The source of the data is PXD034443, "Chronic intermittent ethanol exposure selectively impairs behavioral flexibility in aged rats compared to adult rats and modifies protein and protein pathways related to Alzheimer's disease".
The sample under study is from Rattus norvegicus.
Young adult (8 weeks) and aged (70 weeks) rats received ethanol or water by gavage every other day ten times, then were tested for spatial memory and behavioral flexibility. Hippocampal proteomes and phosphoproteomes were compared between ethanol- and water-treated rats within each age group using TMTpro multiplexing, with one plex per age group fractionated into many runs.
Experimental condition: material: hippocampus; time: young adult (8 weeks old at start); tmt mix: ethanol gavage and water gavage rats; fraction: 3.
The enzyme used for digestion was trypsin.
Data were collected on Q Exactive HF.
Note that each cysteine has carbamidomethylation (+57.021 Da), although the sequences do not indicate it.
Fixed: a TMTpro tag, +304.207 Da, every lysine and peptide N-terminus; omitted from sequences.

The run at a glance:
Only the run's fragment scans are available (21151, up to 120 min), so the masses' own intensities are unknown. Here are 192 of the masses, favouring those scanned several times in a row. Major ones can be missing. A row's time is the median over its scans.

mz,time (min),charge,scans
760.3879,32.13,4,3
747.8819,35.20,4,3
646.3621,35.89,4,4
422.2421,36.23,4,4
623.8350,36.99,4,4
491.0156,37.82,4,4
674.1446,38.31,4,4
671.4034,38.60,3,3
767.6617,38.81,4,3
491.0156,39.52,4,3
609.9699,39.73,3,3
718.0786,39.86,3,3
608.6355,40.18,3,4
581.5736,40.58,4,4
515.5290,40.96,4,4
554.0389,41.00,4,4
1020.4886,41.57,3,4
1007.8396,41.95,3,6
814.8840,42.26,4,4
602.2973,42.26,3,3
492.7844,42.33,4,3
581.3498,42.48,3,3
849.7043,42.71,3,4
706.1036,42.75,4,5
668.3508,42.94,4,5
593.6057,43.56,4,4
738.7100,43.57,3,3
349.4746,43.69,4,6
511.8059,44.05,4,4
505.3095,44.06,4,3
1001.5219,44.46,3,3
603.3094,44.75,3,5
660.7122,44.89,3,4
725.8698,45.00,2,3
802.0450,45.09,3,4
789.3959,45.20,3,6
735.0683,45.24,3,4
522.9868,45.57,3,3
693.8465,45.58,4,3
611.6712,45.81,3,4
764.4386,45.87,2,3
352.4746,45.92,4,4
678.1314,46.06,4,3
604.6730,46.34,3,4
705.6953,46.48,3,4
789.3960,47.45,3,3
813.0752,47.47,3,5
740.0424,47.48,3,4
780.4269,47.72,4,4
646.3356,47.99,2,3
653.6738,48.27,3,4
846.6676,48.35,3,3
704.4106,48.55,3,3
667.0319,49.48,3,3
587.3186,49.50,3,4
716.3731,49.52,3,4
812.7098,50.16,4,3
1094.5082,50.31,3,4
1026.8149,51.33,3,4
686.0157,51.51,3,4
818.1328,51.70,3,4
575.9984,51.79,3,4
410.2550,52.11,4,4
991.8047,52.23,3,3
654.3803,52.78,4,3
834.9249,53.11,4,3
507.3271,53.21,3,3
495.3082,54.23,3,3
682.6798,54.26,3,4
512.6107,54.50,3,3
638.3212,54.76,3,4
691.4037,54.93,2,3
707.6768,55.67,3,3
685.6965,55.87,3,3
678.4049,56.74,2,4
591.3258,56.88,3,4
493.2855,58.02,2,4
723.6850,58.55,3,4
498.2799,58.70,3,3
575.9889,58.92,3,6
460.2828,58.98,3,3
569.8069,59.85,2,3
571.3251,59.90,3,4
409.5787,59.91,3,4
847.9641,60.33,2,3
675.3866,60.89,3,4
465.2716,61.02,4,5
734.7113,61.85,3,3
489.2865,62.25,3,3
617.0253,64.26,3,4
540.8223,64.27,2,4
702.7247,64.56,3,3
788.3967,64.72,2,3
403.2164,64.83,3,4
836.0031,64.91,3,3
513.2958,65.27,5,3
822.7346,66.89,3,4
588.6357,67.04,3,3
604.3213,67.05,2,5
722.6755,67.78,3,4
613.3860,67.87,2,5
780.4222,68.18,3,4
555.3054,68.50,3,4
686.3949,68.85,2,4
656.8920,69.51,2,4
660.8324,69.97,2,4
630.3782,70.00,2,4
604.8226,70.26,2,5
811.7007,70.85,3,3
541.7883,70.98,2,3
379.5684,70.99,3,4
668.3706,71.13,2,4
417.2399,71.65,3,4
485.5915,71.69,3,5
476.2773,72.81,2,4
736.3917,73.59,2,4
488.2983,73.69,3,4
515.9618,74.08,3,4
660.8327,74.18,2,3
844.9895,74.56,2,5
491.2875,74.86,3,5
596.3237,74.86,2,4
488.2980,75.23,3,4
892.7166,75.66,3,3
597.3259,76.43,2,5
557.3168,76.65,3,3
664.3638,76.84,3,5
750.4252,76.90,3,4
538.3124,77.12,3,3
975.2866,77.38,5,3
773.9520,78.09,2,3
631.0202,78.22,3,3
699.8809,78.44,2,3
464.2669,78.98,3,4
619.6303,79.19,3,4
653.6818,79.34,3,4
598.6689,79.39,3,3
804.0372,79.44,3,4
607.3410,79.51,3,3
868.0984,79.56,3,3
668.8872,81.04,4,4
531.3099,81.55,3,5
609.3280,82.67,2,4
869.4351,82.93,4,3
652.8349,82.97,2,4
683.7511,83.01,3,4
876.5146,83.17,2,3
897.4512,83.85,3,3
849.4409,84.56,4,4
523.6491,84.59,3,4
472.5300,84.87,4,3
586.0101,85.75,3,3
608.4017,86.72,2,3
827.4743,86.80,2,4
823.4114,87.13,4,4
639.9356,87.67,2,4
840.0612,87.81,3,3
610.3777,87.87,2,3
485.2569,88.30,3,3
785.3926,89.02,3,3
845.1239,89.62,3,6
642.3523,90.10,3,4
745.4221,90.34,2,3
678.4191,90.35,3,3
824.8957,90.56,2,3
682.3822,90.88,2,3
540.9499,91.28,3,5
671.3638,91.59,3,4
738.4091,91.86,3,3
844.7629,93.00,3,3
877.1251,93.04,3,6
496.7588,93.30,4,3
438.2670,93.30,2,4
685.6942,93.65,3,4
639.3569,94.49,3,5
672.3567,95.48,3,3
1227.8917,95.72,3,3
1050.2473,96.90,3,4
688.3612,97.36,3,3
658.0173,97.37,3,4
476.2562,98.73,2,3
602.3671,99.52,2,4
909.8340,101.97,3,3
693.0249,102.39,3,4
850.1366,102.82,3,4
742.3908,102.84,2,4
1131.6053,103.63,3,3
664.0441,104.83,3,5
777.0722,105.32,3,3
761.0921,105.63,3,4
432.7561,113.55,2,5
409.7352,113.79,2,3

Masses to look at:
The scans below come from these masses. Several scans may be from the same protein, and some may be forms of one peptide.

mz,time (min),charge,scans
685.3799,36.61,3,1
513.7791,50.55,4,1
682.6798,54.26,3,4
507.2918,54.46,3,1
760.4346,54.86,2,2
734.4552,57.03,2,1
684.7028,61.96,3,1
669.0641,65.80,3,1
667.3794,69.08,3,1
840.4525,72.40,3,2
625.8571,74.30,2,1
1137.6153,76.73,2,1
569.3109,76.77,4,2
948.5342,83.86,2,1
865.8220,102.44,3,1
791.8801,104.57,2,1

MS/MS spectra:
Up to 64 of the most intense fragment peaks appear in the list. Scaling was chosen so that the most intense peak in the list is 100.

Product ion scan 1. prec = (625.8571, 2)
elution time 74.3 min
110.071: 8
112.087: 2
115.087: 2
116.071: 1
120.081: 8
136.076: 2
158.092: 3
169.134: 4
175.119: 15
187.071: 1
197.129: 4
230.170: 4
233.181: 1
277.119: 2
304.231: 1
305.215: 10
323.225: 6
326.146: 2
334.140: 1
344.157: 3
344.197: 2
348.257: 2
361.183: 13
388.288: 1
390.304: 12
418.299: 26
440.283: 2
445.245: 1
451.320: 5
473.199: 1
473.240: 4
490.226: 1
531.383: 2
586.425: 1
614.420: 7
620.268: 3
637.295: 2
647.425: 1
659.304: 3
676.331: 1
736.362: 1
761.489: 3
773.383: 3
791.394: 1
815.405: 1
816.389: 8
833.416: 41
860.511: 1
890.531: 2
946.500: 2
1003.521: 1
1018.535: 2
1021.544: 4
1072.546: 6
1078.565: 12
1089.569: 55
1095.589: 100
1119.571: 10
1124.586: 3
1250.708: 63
Peptide call: IPVFEGER
Certainty: high
Source protein: Metal transporter CNNM2 (Cnnm2, Q5U2P1)
Ion assignments: y_1 at 175.119 | y_3 at 361.183 | y_4 at 490.226 | y_5 at 637.295 | y_6 at 736.362 | y_7 at 833.416 | b_1 at 418.299 | b_3 at 614.420 | b_4 at 761.489 | b_5 at 890.531 | y_1-17 at 158.092 | y_3-17 at 344.157 | y_4-17 at 473.199 | y_5-17 at 620.268 | y_7-18 at 815.405 | y_7-17 at 816.389 | a_1 at 390.304 | a_3 at 586.425 | p at 1250.708 | int FEG at 334.140 | int PVF at 344.197 | int PVFE at 473.240 | int PVFEGE at 659.304 | immonium R-17 at 112.087 | immonium F at 120.081 | tag ion at 305.215

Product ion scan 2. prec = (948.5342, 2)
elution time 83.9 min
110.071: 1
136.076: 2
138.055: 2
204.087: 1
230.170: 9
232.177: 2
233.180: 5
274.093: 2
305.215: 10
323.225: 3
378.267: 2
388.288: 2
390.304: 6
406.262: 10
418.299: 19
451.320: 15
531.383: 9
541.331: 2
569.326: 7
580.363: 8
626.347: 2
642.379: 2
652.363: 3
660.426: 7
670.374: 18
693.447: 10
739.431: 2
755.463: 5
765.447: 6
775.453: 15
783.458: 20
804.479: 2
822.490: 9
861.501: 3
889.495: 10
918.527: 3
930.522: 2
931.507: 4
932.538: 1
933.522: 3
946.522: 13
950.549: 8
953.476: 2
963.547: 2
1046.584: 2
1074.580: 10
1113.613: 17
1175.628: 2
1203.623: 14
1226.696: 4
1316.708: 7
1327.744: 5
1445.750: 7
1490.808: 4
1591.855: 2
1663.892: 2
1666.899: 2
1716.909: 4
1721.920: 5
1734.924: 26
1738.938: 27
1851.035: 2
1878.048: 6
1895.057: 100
Peptide call: TYTIYQELEK
Certainty: high
Source protein: Tyrosine--tRNA ligase, cytoplasmic (Yars1, Q4KM49)
Ion assignments: y_1 at 451.320 | y_2 at 580.363 | y_3 at 693.447 | y_4 at 822.490 | y_5 at 950.549 | y_6 at 1113.613 | y_7 at 1226.696 | y_8 at 1327.744 | y_9 at 1490.808 | b_1 at 406.262 | b_2 at 569.326 | b_3 at 670.374 | b_4 at 783.458 | b_5 at 946.522 | b_6 at 1074.580 | b_7 at 1203.623 | b_8 at 1316.708 | b_9 at 1445.750 | y_4-18 at 804.479 | y_5-18 at 932.538 | y_5-17 at 933.522 | b_3-18 at 652.363 | b_4-18 at 765.447 | a_1 at 378.267 | a_2 at 541.331 | a_3 at 642.379 | a_4 at 755.463 | a_5 at 918.527 | a_6 at 1046.584 | a_7 at 1175.628 | immonium Y at 136.076 | tag ion at 305.215

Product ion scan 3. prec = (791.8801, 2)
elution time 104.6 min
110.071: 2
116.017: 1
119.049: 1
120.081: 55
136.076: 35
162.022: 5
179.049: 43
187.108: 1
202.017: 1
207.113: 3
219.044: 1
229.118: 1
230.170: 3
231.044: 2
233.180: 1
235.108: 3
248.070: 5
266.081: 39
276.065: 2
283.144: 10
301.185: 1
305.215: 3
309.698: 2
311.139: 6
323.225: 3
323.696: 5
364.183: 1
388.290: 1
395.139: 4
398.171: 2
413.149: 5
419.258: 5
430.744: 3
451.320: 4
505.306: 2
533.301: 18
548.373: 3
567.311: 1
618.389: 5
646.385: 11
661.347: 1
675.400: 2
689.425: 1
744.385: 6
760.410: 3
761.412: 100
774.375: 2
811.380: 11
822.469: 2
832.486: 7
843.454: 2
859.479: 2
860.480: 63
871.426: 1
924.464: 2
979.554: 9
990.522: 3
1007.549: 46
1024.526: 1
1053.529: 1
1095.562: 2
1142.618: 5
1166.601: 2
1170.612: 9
Peptide call: NNIDVFYFSC
Certainty: high
Source protein: AP-2 complex subunit beta (Ap2b1, P62944)
Ion assignments: y_1 at 179.049 | y_2 at 266.081 | y_3 at 413.149 | b_1 at 419.258 | b_2 at 533.301 | b_3 at 646.385 | b_4 at 761.412 | b_5 at 860.480 | b_6 at 1007.549 | b_7 at 1170.612 | y_2-18 at 248.070 | y_3-18 at 395.139 | b_4-17 at 744.385 | b_5-17 at 843.454 | b_6-17 at 990.522 | a_2 at 505.306 | a_3 at 618.389 | a_5 at 832.486 | a_6 at 979.554 | a_7 at 1142.618 | int FS-28 at 207.113 | int ID at 229.118 | int FS at 235.108 | int FY-28 at 283.144 | int FY at 311.139 | int YFS at 398.171 | immonium F at 120.081 | immonium Y at 136.076 | tag ion at 305.215

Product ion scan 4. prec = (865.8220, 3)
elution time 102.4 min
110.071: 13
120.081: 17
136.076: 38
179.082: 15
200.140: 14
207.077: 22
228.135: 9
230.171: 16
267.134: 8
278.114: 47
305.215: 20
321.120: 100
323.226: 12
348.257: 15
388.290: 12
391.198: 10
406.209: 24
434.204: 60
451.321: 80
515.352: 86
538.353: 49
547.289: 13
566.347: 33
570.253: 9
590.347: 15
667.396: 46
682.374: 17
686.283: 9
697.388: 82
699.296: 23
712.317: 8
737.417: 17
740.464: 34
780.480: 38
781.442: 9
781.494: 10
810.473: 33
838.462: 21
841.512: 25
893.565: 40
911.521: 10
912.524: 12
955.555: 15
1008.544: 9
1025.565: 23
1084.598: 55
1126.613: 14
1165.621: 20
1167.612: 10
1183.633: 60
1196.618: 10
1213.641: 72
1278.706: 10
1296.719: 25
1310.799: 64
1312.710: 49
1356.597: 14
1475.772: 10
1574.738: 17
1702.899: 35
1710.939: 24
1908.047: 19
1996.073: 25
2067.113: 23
Peptide call: PLPGATNEEVYNIILESK
Certainty: high
Source protein: Regulating synaptic membrane exocytosis protein 1 (Rims1, Q9JIR4)
Ion assignments: y_1 at 451.321 | y_2 at 538.353 | y_3 at 667.396 | y_4 at 780.480 | y_5 at 893.565 | b_2 at 515.352 | b_5 at 740.464 | b_6 at 841.512 | b_7 at 955.555 | b_8 at 1084.598 | b_9 at 1213.641 | b_10 at 1312.710 | b_11 at 1475.772 | b_13 at 1702.899 | b_9-17 at 1196.618 | int YNI at 391.198 | int PGATNE at 570.253 | immonium Y at 136.076 | tag ion at 305.215

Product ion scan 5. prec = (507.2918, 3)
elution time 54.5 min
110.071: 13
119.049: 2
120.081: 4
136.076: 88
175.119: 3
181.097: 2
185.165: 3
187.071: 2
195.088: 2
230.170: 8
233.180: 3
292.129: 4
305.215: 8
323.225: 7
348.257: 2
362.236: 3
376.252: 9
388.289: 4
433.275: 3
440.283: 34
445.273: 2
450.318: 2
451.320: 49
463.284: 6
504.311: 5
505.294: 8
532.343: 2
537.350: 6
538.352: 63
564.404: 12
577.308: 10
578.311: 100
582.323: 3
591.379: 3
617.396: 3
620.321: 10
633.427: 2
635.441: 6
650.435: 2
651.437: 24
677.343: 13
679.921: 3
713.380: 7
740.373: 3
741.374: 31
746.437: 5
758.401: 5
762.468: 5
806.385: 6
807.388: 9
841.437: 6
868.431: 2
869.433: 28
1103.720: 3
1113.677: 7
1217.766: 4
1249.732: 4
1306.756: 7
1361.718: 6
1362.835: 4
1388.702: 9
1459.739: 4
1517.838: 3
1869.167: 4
Peptide call: GTDYQLSK
Certainty: high
Source protein: Tyrosine--tRNA ligase, cytoplasmic (Yars1, Q4KM49)
Ion assignments: y_1 at 451.320 | y_2 at 538.352 | y_3 at 651.437 | b_1 at 362.236 | b_2 at 463.284 | b_3 at 578.311 | b_4 at 741.374 | b_5 at 869.433 | y_3-18 at 633.427 | y_4-17 at 762.468 | b_2-18 at 445.273 | a_4 at 713.380 | a_5 at 841.437 | int YQ at 292.129 | immonium Y at 136.076 | tag ion at 305.215

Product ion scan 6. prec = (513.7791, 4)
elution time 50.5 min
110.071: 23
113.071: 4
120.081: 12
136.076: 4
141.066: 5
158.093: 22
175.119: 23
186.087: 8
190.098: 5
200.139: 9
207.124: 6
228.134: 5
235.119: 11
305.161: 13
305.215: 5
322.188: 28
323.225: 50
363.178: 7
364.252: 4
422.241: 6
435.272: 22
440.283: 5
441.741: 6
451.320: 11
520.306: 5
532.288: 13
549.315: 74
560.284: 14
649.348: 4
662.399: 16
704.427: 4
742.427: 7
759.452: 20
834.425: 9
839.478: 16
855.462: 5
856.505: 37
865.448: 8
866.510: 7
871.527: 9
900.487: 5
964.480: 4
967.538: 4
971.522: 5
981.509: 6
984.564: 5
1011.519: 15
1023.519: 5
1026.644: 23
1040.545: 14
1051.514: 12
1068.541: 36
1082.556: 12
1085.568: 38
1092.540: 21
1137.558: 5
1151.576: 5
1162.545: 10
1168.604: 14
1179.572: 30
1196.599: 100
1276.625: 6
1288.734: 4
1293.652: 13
Peptide call: NAESQPHQPPLNIFR
Certainty: high
Source protein: Regulating synaptic membrane exocytosis protein 1 (Rims1, Q9JIR4)
Ion assignments: y_1 at 175.119 | y_2 at 322.188 | y_3 at 435.272 | y_4 at 549.315 | y_5 at 662.399 | y_6 at 759.452 | y_7 at 856.505 | y_8 at 984.564 | b_5 at 834.425 | b_7 at 1068.541 | b_8 at 1196.599 | b_9 at 1293.652 | y_1-17 at 158.093 | y_2-17 at 305.161 | y_4-17 at 532.288 | y_6-17 at 742.427 | y_7-17 at 839.478 | y_8-17 at 967.538 | b_7-17 at 1051.514 | b_8-17 at 1179.572 | b_9-17 at 1276.625 | a_7 at 1040.545 | a_8 at 1168.604 | int LN-28 at 200.139 | int PH-28 at 207.124 | int LN at 228.134 | int PH at 235.119 | int QPH at 363.178 | int PPLN at 422.241 | immonium H at 110.071 | immonium F at 120.081 | tag ion at 305.215

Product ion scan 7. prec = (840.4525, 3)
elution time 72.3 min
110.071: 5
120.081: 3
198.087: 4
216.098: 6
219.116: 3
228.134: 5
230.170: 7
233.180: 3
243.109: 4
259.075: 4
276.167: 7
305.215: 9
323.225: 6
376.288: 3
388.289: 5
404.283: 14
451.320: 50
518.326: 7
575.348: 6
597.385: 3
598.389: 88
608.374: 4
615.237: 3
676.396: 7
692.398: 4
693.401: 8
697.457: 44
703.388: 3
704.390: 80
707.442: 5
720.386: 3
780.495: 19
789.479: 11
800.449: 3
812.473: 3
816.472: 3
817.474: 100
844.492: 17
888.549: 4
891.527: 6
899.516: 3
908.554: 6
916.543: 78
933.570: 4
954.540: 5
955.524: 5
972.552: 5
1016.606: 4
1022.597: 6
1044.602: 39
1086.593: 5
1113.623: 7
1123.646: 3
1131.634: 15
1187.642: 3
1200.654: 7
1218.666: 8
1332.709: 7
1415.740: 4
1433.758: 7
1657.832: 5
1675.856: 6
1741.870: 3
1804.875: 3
Peptide call: VNGEIVQSSNTNQM[Oxidation]VFK
Certainty: high
Source protein: Oxaloacetate tautomerase Fahd2a, mitochondrial (Fahd2a, B2RYW9)
Ion assignments: y_1 at 451.320 | y_2 at 598.389 | y_3 at 697.457 | y_4 at 844.492 | y_5 at 972.552 | y_6 at 1086.593 | y_7 at 1187.642 | b_1 at 404.283 | b_2 at 518.326 | b_3 at 575.348 | b_4 at 704.390 | b_5 at 817.474 | b_6 at 916.543 | b_7 at 1044.602 | b_8 at 1131.634 | b_9 at 1218.666 | b_10 at 1332.709 | b_11 at 1433.758 | b_13 at 1675.856 | y_4-64 at 780.495 | y_5-64 at 908.554 | y_5-17 at 955.524 | y_6-64 at 1022.597 | y_7-64 at 1123.646 | b_5-17 at 800.449 | b_6-17 at 899.516 | b_8-18 at 1113.623 | b_9-18 at 1200.654 | b_11-18 at 1415.740 | b_14-18 at 1804.875 | a_1 at 376.288 | a_4 at 676.396 | a_5 at 789.479 | a_6 at 888.549 | a_7 at 1016.606 | int QS-18 at 198.087 | int QS at 216.098 | int VQ at 228.134 | int NQ at 243.109 | immonium F at 120.081 | tag ion at 305.215

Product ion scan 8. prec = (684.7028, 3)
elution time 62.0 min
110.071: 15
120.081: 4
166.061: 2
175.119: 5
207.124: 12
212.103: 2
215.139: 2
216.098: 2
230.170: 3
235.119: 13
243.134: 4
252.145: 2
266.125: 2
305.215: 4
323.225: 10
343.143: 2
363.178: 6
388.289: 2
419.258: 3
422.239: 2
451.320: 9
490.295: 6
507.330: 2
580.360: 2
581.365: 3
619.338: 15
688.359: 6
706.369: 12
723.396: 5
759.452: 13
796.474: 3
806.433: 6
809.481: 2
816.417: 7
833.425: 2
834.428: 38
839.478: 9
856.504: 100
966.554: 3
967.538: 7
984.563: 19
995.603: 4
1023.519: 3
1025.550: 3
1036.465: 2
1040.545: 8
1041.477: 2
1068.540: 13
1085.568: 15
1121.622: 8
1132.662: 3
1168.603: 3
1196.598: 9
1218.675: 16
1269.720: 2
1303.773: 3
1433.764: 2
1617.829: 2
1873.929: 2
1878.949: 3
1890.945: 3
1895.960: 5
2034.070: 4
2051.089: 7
Same neutral mass as scan 6, in a different charge state, but 11 min later. The peaks in common include that scan's b_5, b_7, b_8, y_1, y_6, y_7 and y_8.
Peptide call: NAESQPHQPPLNIFR
Certainty: high
Source protein: Regulating synaptic membrane exocytosis protein 1 (Rims1, Q9JIR4)
Ion assignments: y_1 at 175.119 | y_6 at 759.452 | y_7 at 856.504 | y_8 at 984.563 | y_9 at 1121.622 | y_10 at 1218.675 | y_12 at 1433.764 | b_1 at 419.258 | b_2 at 490.295 | b_3 at 619.338 | b_4 at 706.369 | b_5 at 834.428 | b_7 at 1068.540 | b_8 at 1196.598 | b_12 at 1617.829 | y_7-17 at 839.478 | y_8-17 at 967.538 | b_4-18 at 688.359 | b_5-18 at 816.417 | a_5 at 806.433 | a_7 at 1040.545 | a_8 at 1168.603 | int PH-28 at 207.124 | int SQ at 216.098 | int PH at 235.119 | int HQ at 266.125 | int QPH at 363.178 | int PPLN at 422.239 | immonium H at 110.071 | immonium F at 120.081 | tag ion at 305.215

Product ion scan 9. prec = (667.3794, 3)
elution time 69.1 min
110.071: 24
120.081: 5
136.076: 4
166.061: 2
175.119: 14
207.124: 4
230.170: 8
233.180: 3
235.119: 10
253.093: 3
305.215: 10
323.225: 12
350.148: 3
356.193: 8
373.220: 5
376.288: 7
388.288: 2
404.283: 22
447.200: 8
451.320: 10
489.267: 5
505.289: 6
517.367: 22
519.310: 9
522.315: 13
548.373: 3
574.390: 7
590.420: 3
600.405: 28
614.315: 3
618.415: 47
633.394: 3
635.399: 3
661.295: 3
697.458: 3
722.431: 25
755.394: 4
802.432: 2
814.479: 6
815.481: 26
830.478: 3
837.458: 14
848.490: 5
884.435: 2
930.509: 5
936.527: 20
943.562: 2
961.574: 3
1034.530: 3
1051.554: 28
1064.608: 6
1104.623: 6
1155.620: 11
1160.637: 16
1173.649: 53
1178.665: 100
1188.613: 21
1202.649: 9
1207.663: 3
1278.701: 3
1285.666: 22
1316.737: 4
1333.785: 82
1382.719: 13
Peptide call: VLTPPHDVDSLPHLR
Certainty: high
Source protein: Calmodulin regulated spectrin-associated protein family, member 3 (Camsap3, A0A8I6AHT4)
Ion assignments: y_1 at 175.119 | y_4 at 522.315 | y_5 at 635.399 | y_6 at 722.431 | y_7 at 837.458 | y_8 at 936.527 | y_9 at 1051.554 | y_10 at 1188.613 | y_11 at 1285.666 | y_12 at 1382.719 | b_1 at 404.283 | b_2 at 517.367 | b_3 at 618.415 | b_7 at 1064.608 | b_9 at 1278.701 | y_4-17 at 505.289 | y_9-17 at 1034.530 | b_3-18 at 600.405 | b_4-18 at 697.458 | a_1 at 376.288 | a_3 at 590.420 | int PH-28 at 207.124 | int PH at 235.119 | int HD at 253.093 | int PHD at 350.148 | int PPHD at 447.200 | int PPHDVD at 661.295 | immonium H at 110.071 | tag ion at 305.215

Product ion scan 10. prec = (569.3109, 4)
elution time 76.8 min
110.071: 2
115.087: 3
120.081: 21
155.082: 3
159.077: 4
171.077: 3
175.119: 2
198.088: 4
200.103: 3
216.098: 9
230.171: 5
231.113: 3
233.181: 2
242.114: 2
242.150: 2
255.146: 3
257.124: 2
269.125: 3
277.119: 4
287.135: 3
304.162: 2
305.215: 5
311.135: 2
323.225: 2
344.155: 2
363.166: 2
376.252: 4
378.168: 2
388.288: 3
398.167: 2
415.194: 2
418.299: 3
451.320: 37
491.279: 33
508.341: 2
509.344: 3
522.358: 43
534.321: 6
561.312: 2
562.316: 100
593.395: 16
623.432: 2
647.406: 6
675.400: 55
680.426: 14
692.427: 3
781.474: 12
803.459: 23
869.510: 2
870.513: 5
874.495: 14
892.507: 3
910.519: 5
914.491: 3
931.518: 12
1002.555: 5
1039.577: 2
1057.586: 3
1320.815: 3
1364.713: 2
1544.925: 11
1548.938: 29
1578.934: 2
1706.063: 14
Peptide call: ADALQAGASQFETSAAK
Certainty: high
Source protein: Vesicle-associated membrane protein 3 (Vamp3, P63025) (or a close relative)
Ion assignments: y_1 at 451.320 | y_2 at 522.358 | y_3 at 593.395 | y_4 at 680.426 | y_5 at 781.474 | y_6 at 910.519 | y_7 at 1057.586 | b_1 at 376.252 | b_2 at 491.279 | b_3 at 562.316 | b_4 at 675.400 | b_5 at 803.459 | b_6 at 874.495 | b_7 at 931.518 | b_8 at 1002.555 | b_11 at 1364.713 | y_6-18 at 892.507 | y_7-18 at 1039.577 | b_7-17 at 914.491 | a_3 at 534.321 | a_4 at 647.406 | int AS at 159.077 | int SQ-18 at 198.088 | int QA at 200.103 | int SQ at 216.098 | int LQ at 242.150 | int QAG at 257.124 | int ASQ-18 at 269.125 | int FE at 277.119 | int ASQ at 287.135 | int GASQ at 344.155 | int SQF at 363.166 | int FET at 378.168 | immonium F at 120.081 | tag ion at 305.215

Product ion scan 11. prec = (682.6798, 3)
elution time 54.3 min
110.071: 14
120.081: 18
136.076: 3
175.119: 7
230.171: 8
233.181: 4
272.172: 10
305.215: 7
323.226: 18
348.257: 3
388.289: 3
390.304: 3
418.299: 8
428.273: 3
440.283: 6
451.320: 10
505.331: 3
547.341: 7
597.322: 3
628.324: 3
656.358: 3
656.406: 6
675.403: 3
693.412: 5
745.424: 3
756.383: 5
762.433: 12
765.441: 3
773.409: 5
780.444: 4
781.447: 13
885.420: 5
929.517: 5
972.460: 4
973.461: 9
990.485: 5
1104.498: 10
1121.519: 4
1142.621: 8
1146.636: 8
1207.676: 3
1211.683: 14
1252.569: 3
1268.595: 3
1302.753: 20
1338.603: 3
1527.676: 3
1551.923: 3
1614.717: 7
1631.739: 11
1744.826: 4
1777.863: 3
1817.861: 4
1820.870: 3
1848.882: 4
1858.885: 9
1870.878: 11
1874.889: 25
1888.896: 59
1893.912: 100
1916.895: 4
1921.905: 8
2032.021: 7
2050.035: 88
Peptide call: LSSTSFMSEQSERPR
Certainty: fairly high
Source protein: Regulating synaptic membrane exocytosis protein 1 (Rims1, Q9JIR4)
Ion assignments: y_1 at 175.119 | y_2 at 272.172 | y_3 at 428.273 | b_1 at 418.299 | b_2 at 505.331 | b_4 at 693.412 | b_5 at 780.444 | b_4-18 at 675.403 | b_5-18 at 762.433 | a_1 at 390.304 | immonium F at 120.081 | tag ion at 305.215

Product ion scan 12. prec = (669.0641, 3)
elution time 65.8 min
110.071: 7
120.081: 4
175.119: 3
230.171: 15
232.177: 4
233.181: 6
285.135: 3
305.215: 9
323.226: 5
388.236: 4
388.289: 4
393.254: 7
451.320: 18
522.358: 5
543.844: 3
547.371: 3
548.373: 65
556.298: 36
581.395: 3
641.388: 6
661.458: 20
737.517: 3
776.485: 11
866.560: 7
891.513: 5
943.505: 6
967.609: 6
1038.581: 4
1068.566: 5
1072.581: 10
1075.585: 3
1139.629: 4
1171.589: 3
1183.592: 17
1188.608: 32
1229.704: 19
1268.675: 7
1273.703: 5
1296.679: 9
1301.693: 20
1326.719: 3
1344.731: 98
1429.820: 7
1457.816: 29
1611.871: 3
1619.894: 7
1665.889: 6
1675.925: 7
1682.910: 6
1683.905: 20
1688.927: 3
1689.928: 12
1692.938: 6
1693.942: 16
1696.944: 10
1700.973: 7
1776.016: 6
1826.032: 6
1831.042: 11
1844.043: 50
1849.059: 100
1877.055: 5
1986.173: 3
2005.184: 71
Peptide call: KETFDDLPK
Certainty: high
Source protein: Ras-related protein Rab-12 (Rab12, P35284)
Ion assignments: y_1 at 451.320 | y_2 at 548.373 | y_3 at 661.458 | y_4 at 776.485 | y_5 at 891.513 | y_6 at 1038.581 | y_7 at 1139.629 | y_8 at 1268.675 | b_1 at 737.517 | b_2 at 866.560 | b_3 at 967.609 | b_5 at 1229.704 | b_6 at 1344.731 | b_7 at 1457.816 | b_6-18 at 1326.719 | a_7 at 1429.820 | p at 2005.184 | immonium F at 120.081 | tag ion at 305.215

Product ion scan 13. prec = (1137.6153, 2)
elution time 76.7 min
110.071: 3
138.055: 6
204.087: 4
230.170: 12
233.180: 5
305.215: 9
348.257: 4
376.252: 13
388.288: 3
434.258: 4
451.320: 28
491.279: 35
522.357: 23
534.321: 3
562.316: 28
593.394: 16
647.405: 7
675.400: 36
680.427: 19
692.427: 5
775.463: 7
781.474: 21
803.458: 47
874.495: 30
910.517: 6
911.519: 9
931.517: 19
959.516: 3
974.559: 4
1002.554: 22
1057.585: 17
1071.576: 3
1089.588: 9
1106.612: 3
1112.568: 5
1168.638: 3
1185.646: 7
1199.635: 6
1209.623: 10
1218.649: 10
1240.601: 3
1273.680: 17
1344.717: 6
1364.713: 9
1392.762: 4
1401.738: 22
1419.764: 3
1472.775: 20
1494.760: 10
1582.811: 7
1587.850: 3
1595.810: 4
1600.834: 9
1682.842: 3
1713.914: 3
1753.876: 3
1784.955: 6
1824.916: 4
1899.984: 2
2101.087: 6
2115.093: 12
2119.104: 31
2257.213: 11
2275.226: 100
The same neutral mass as scan 10, at another charge and at about the same time. Recurring here: that scan's b_11, y_1, y_2, y_3, y_4, y_5, y_6 and y_7.
Peptide call: ADALQAGASQFETSAAK
Certainty: high
Source protein: Vesicle-associated membrane protein 3 (Vamp3, P63025) (or a close relative)
Ion assignments: y_1 at 451.320 | y_2 at 522.357 | y_3 at 593.394 | y_4 at 680.427 | y_5 at 781.474 | y_6 at 910.517 | y_7 at 1057.585 | y_8 at 1185.646 | b_1 at 376.252 | b_2 at 491.279 | b_3 at 562.316 | b_4 at 675.400 | b_5 at 803.458 | b_6 at 874.495 | b_7 at 931.517 | b_8 at 1002.554 | b_9 at 1089.588 | b_11 at 1364.713 | y_13-17 at 1582.811 | b_9-18 at 1071.576 | b_10-18 at 1199.635 | a_1 at 348.257 | a_3 at 534.321 | a_4 at 647.405 | a_5 at 775.463 | a_8 at 974.559 | tag ion at 305.215

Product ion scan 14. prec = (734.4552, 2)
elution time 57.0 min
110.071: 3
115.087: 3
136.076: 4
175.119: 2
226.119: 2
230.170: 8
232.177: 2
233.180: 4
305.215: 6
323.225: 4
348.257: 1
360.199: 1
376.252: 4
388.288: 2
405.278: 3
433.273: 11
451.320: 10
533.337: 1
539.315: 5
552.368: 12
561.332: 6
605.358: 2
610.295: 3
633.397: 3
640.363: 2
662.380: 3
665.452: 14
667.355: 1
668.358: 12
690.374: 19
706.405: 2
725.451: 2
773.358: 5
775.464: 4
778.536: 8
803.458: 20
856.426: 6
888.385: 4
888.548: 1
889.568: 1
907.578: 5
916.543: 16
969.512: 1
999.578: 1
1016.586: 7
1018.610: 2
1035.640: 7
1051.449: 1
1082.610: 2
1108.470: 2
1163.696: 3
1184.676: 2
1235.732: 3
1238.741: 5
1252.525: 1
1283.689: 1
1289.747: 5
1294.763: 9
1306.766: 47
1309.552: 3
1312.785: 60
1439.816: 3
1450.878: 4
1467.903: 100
Peptide call: QQEILTK
Certainty: high
Source protein: Regulating synaptic membrane exocytosis protein 1 (Rims1, Q9JIR4) (or a close relative)
Ion assignments: y_1 at 451.320 | y_2 at 552.368 | y_3 at 665.452 | y_4 at 778.536 | y_5 at 907.578 | y_6 at 1035.640 | b_1 at 433.273 | b_2 at 561.332 | b_3 at 690.374 | b_4 at 803.458 | b_5 at 916.543 | y_5-18 at 889.568 | y_6-17 at 1018.610 | b_6-18 at 999.578 | a_1 at 405.278 | a_2 at 533.337 | a_3 at 662.380 | a_4 at 775.464 | a_5 at 888.548 | p-18^2+ at 725.451 | p at 1467.903 | tag ion at 305.215

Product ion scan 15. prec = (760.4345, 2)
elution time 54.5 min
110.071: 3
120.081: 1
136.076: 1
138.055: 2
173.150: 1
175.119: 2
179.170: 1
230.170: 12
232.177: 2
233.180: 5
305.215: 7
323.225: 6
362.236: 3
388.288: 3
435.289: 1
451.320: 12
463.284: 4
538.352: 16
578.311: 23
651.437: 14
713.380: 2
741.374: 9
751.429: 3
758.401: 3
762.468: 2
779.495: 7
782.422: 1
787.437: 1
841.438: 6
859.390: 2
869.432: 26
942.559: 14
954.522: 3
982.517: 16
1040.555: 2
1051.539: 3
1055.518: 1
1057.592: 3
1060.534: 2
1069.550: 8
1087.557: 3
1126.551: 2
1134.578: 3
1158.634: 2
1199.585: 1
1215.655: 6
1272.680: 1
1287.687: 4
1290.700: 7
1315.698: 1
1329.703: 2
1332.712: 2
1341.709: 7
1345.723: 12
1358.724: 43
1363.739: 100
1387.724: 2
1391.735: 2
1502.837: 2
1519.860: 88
The same neutral mass as scan 5, at another charge and at about the same time. Shared peaks include scan 5's b_1, b_2, b_3, b_4, b_5, y_1, y_2 and y_3.
Peptide call: GTDYQLSK
Certainty: high
Source protein: Tyrosine--tRNA ligase, cytoplasmic (Yars1, Q4KM49)
Ion assignments: y_1 at 451.320 | y_2 at 538.352 | y_3 at 651.437 | y_4 at 779.495 | y_5 at 942.559 | y_6 at 1057.592 | y_7 at 1158.634 | b_1 at 362.236 | b_2 at 463.284 | b_3 at 578.311 | b_4 at 741.374 | b_5 at 869.432 | b_6 at 982.517 | b_7 at 1069.550 | y_4-17 at 762.468 | y_6-17 at 1040.555 | b_7-18 at 1051.539 | a_2 at 435.289 | a_4 at 713.380 | a_5 at 841.438 | a_6 at 954.522 | p-18^2+ at 751.429 | p at 1519.860 | immonium Y at 136.076 | tag ion at 305.215

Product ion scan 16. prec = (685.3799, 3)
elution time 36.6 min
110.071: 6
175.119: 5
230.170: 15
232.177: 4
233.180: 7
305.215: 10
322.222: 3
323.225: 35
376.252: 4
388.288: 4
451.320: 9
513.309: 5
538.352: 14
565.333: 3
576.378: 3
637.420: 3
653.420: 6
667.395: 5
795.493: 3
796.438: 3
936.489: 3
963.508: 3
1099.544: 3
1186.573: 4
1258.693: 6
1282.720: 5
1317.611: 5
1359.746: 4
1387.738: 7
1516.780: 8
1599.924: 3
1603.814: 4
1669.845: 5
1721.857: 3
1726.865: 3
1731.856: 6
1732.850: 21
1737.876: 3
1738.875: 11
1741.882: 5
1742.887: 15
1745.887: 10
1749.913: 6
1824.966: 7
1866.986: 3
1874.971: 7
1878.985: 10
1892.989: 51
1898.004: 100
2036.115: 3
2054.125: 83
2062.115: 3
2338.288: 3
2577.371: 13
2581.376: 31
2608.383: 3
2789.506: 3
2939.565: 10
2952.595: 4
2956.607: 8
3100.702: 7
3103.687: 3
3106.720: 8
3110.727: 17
Peptide call: KMSSSEEESK
Certainty: fairly high
Source protein: Tyrosine--tRNA ligase, cytoplasmic (Yars1, Q4KM49)
Ion assignments: y_1 at 451.320 | y_2 at 538.352 | y_3 at 667.395 | y_4 at 796.438 | y_7 at 1099.544 | y_8 at 1186.573 | y_9 at 1317.611 | b_5^2+ at 565.333 | b_6 at 1258.693 | b_7 at 1387.738 | b_8 at 1516.780 | b_9 at 1603.814 | a_7 at 1359.746 | p at 2054.125 | tag ion at 305.215

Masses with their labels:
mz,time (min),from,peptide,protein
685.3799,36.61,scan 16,KMSSSEEESK,Yars1
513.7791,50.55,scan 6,NAESQPHQPPLNIFR,Rims1
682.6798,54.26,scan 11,LSSTSFMSEQSERPR,Rims1
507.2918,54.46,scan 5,GTDYQLSK,Yars1
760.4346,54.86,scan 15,GTDYQLSK,Yars1
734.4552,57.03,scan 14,QQEILTK,Rims1 (or a close relative)
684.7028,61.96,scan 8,NAESQPHQPPLNIFR,Rims1
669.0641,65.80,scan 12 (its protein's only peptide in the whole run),KETFDDLPK,Rab12 (rests on one peptide)
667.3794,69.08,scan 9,VLTPPHDVDSLPHLR,Camsap3
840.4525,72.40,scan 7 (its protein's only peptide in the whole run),VNGEIVQSSNTNQM[Oxidation]VFK,Fahd2a (rests on one peptide)
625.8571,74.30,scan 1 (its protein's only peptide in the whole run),IPVFEGER,Cnnm2 (rests on one peptide)
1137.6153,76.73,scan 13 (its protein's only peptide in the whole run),ADALQAGASQFETSAAK,Vamp3 (or a close relative) (rests on one peptide)
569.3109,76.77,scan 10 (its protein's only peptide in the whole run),ADALQAGASQFETSAAK,Vamp3 (or a close relative) (rests on one peptide)
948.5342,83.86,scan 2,TYTIYQELEK,Yars1
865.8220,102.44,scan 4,PLPGATNEEVYNIILESK,Rims1
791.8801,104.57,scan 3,NNIDVFYFSC,Ap2b1

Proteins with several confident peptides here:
- Scans 2, 5, 15 and 16: 3 peptides of Tyrosine--tRNA ligase, cytoplasmic (Yars1, Q4KM49). These scans cover residues 120-127, 222-231 and 288-297 of its 528 residues.
- Scans 4, 6, 8, 11 and 14: 4 peptides of Regulating synaptic membrane exocytosis protein 1 (Rims1, Q9JIR4). These scans cover residues 72-86, 191-197, 677-694 and 1282-1296 of its 1615 residues. 1 of the peptides could also come from a close relative.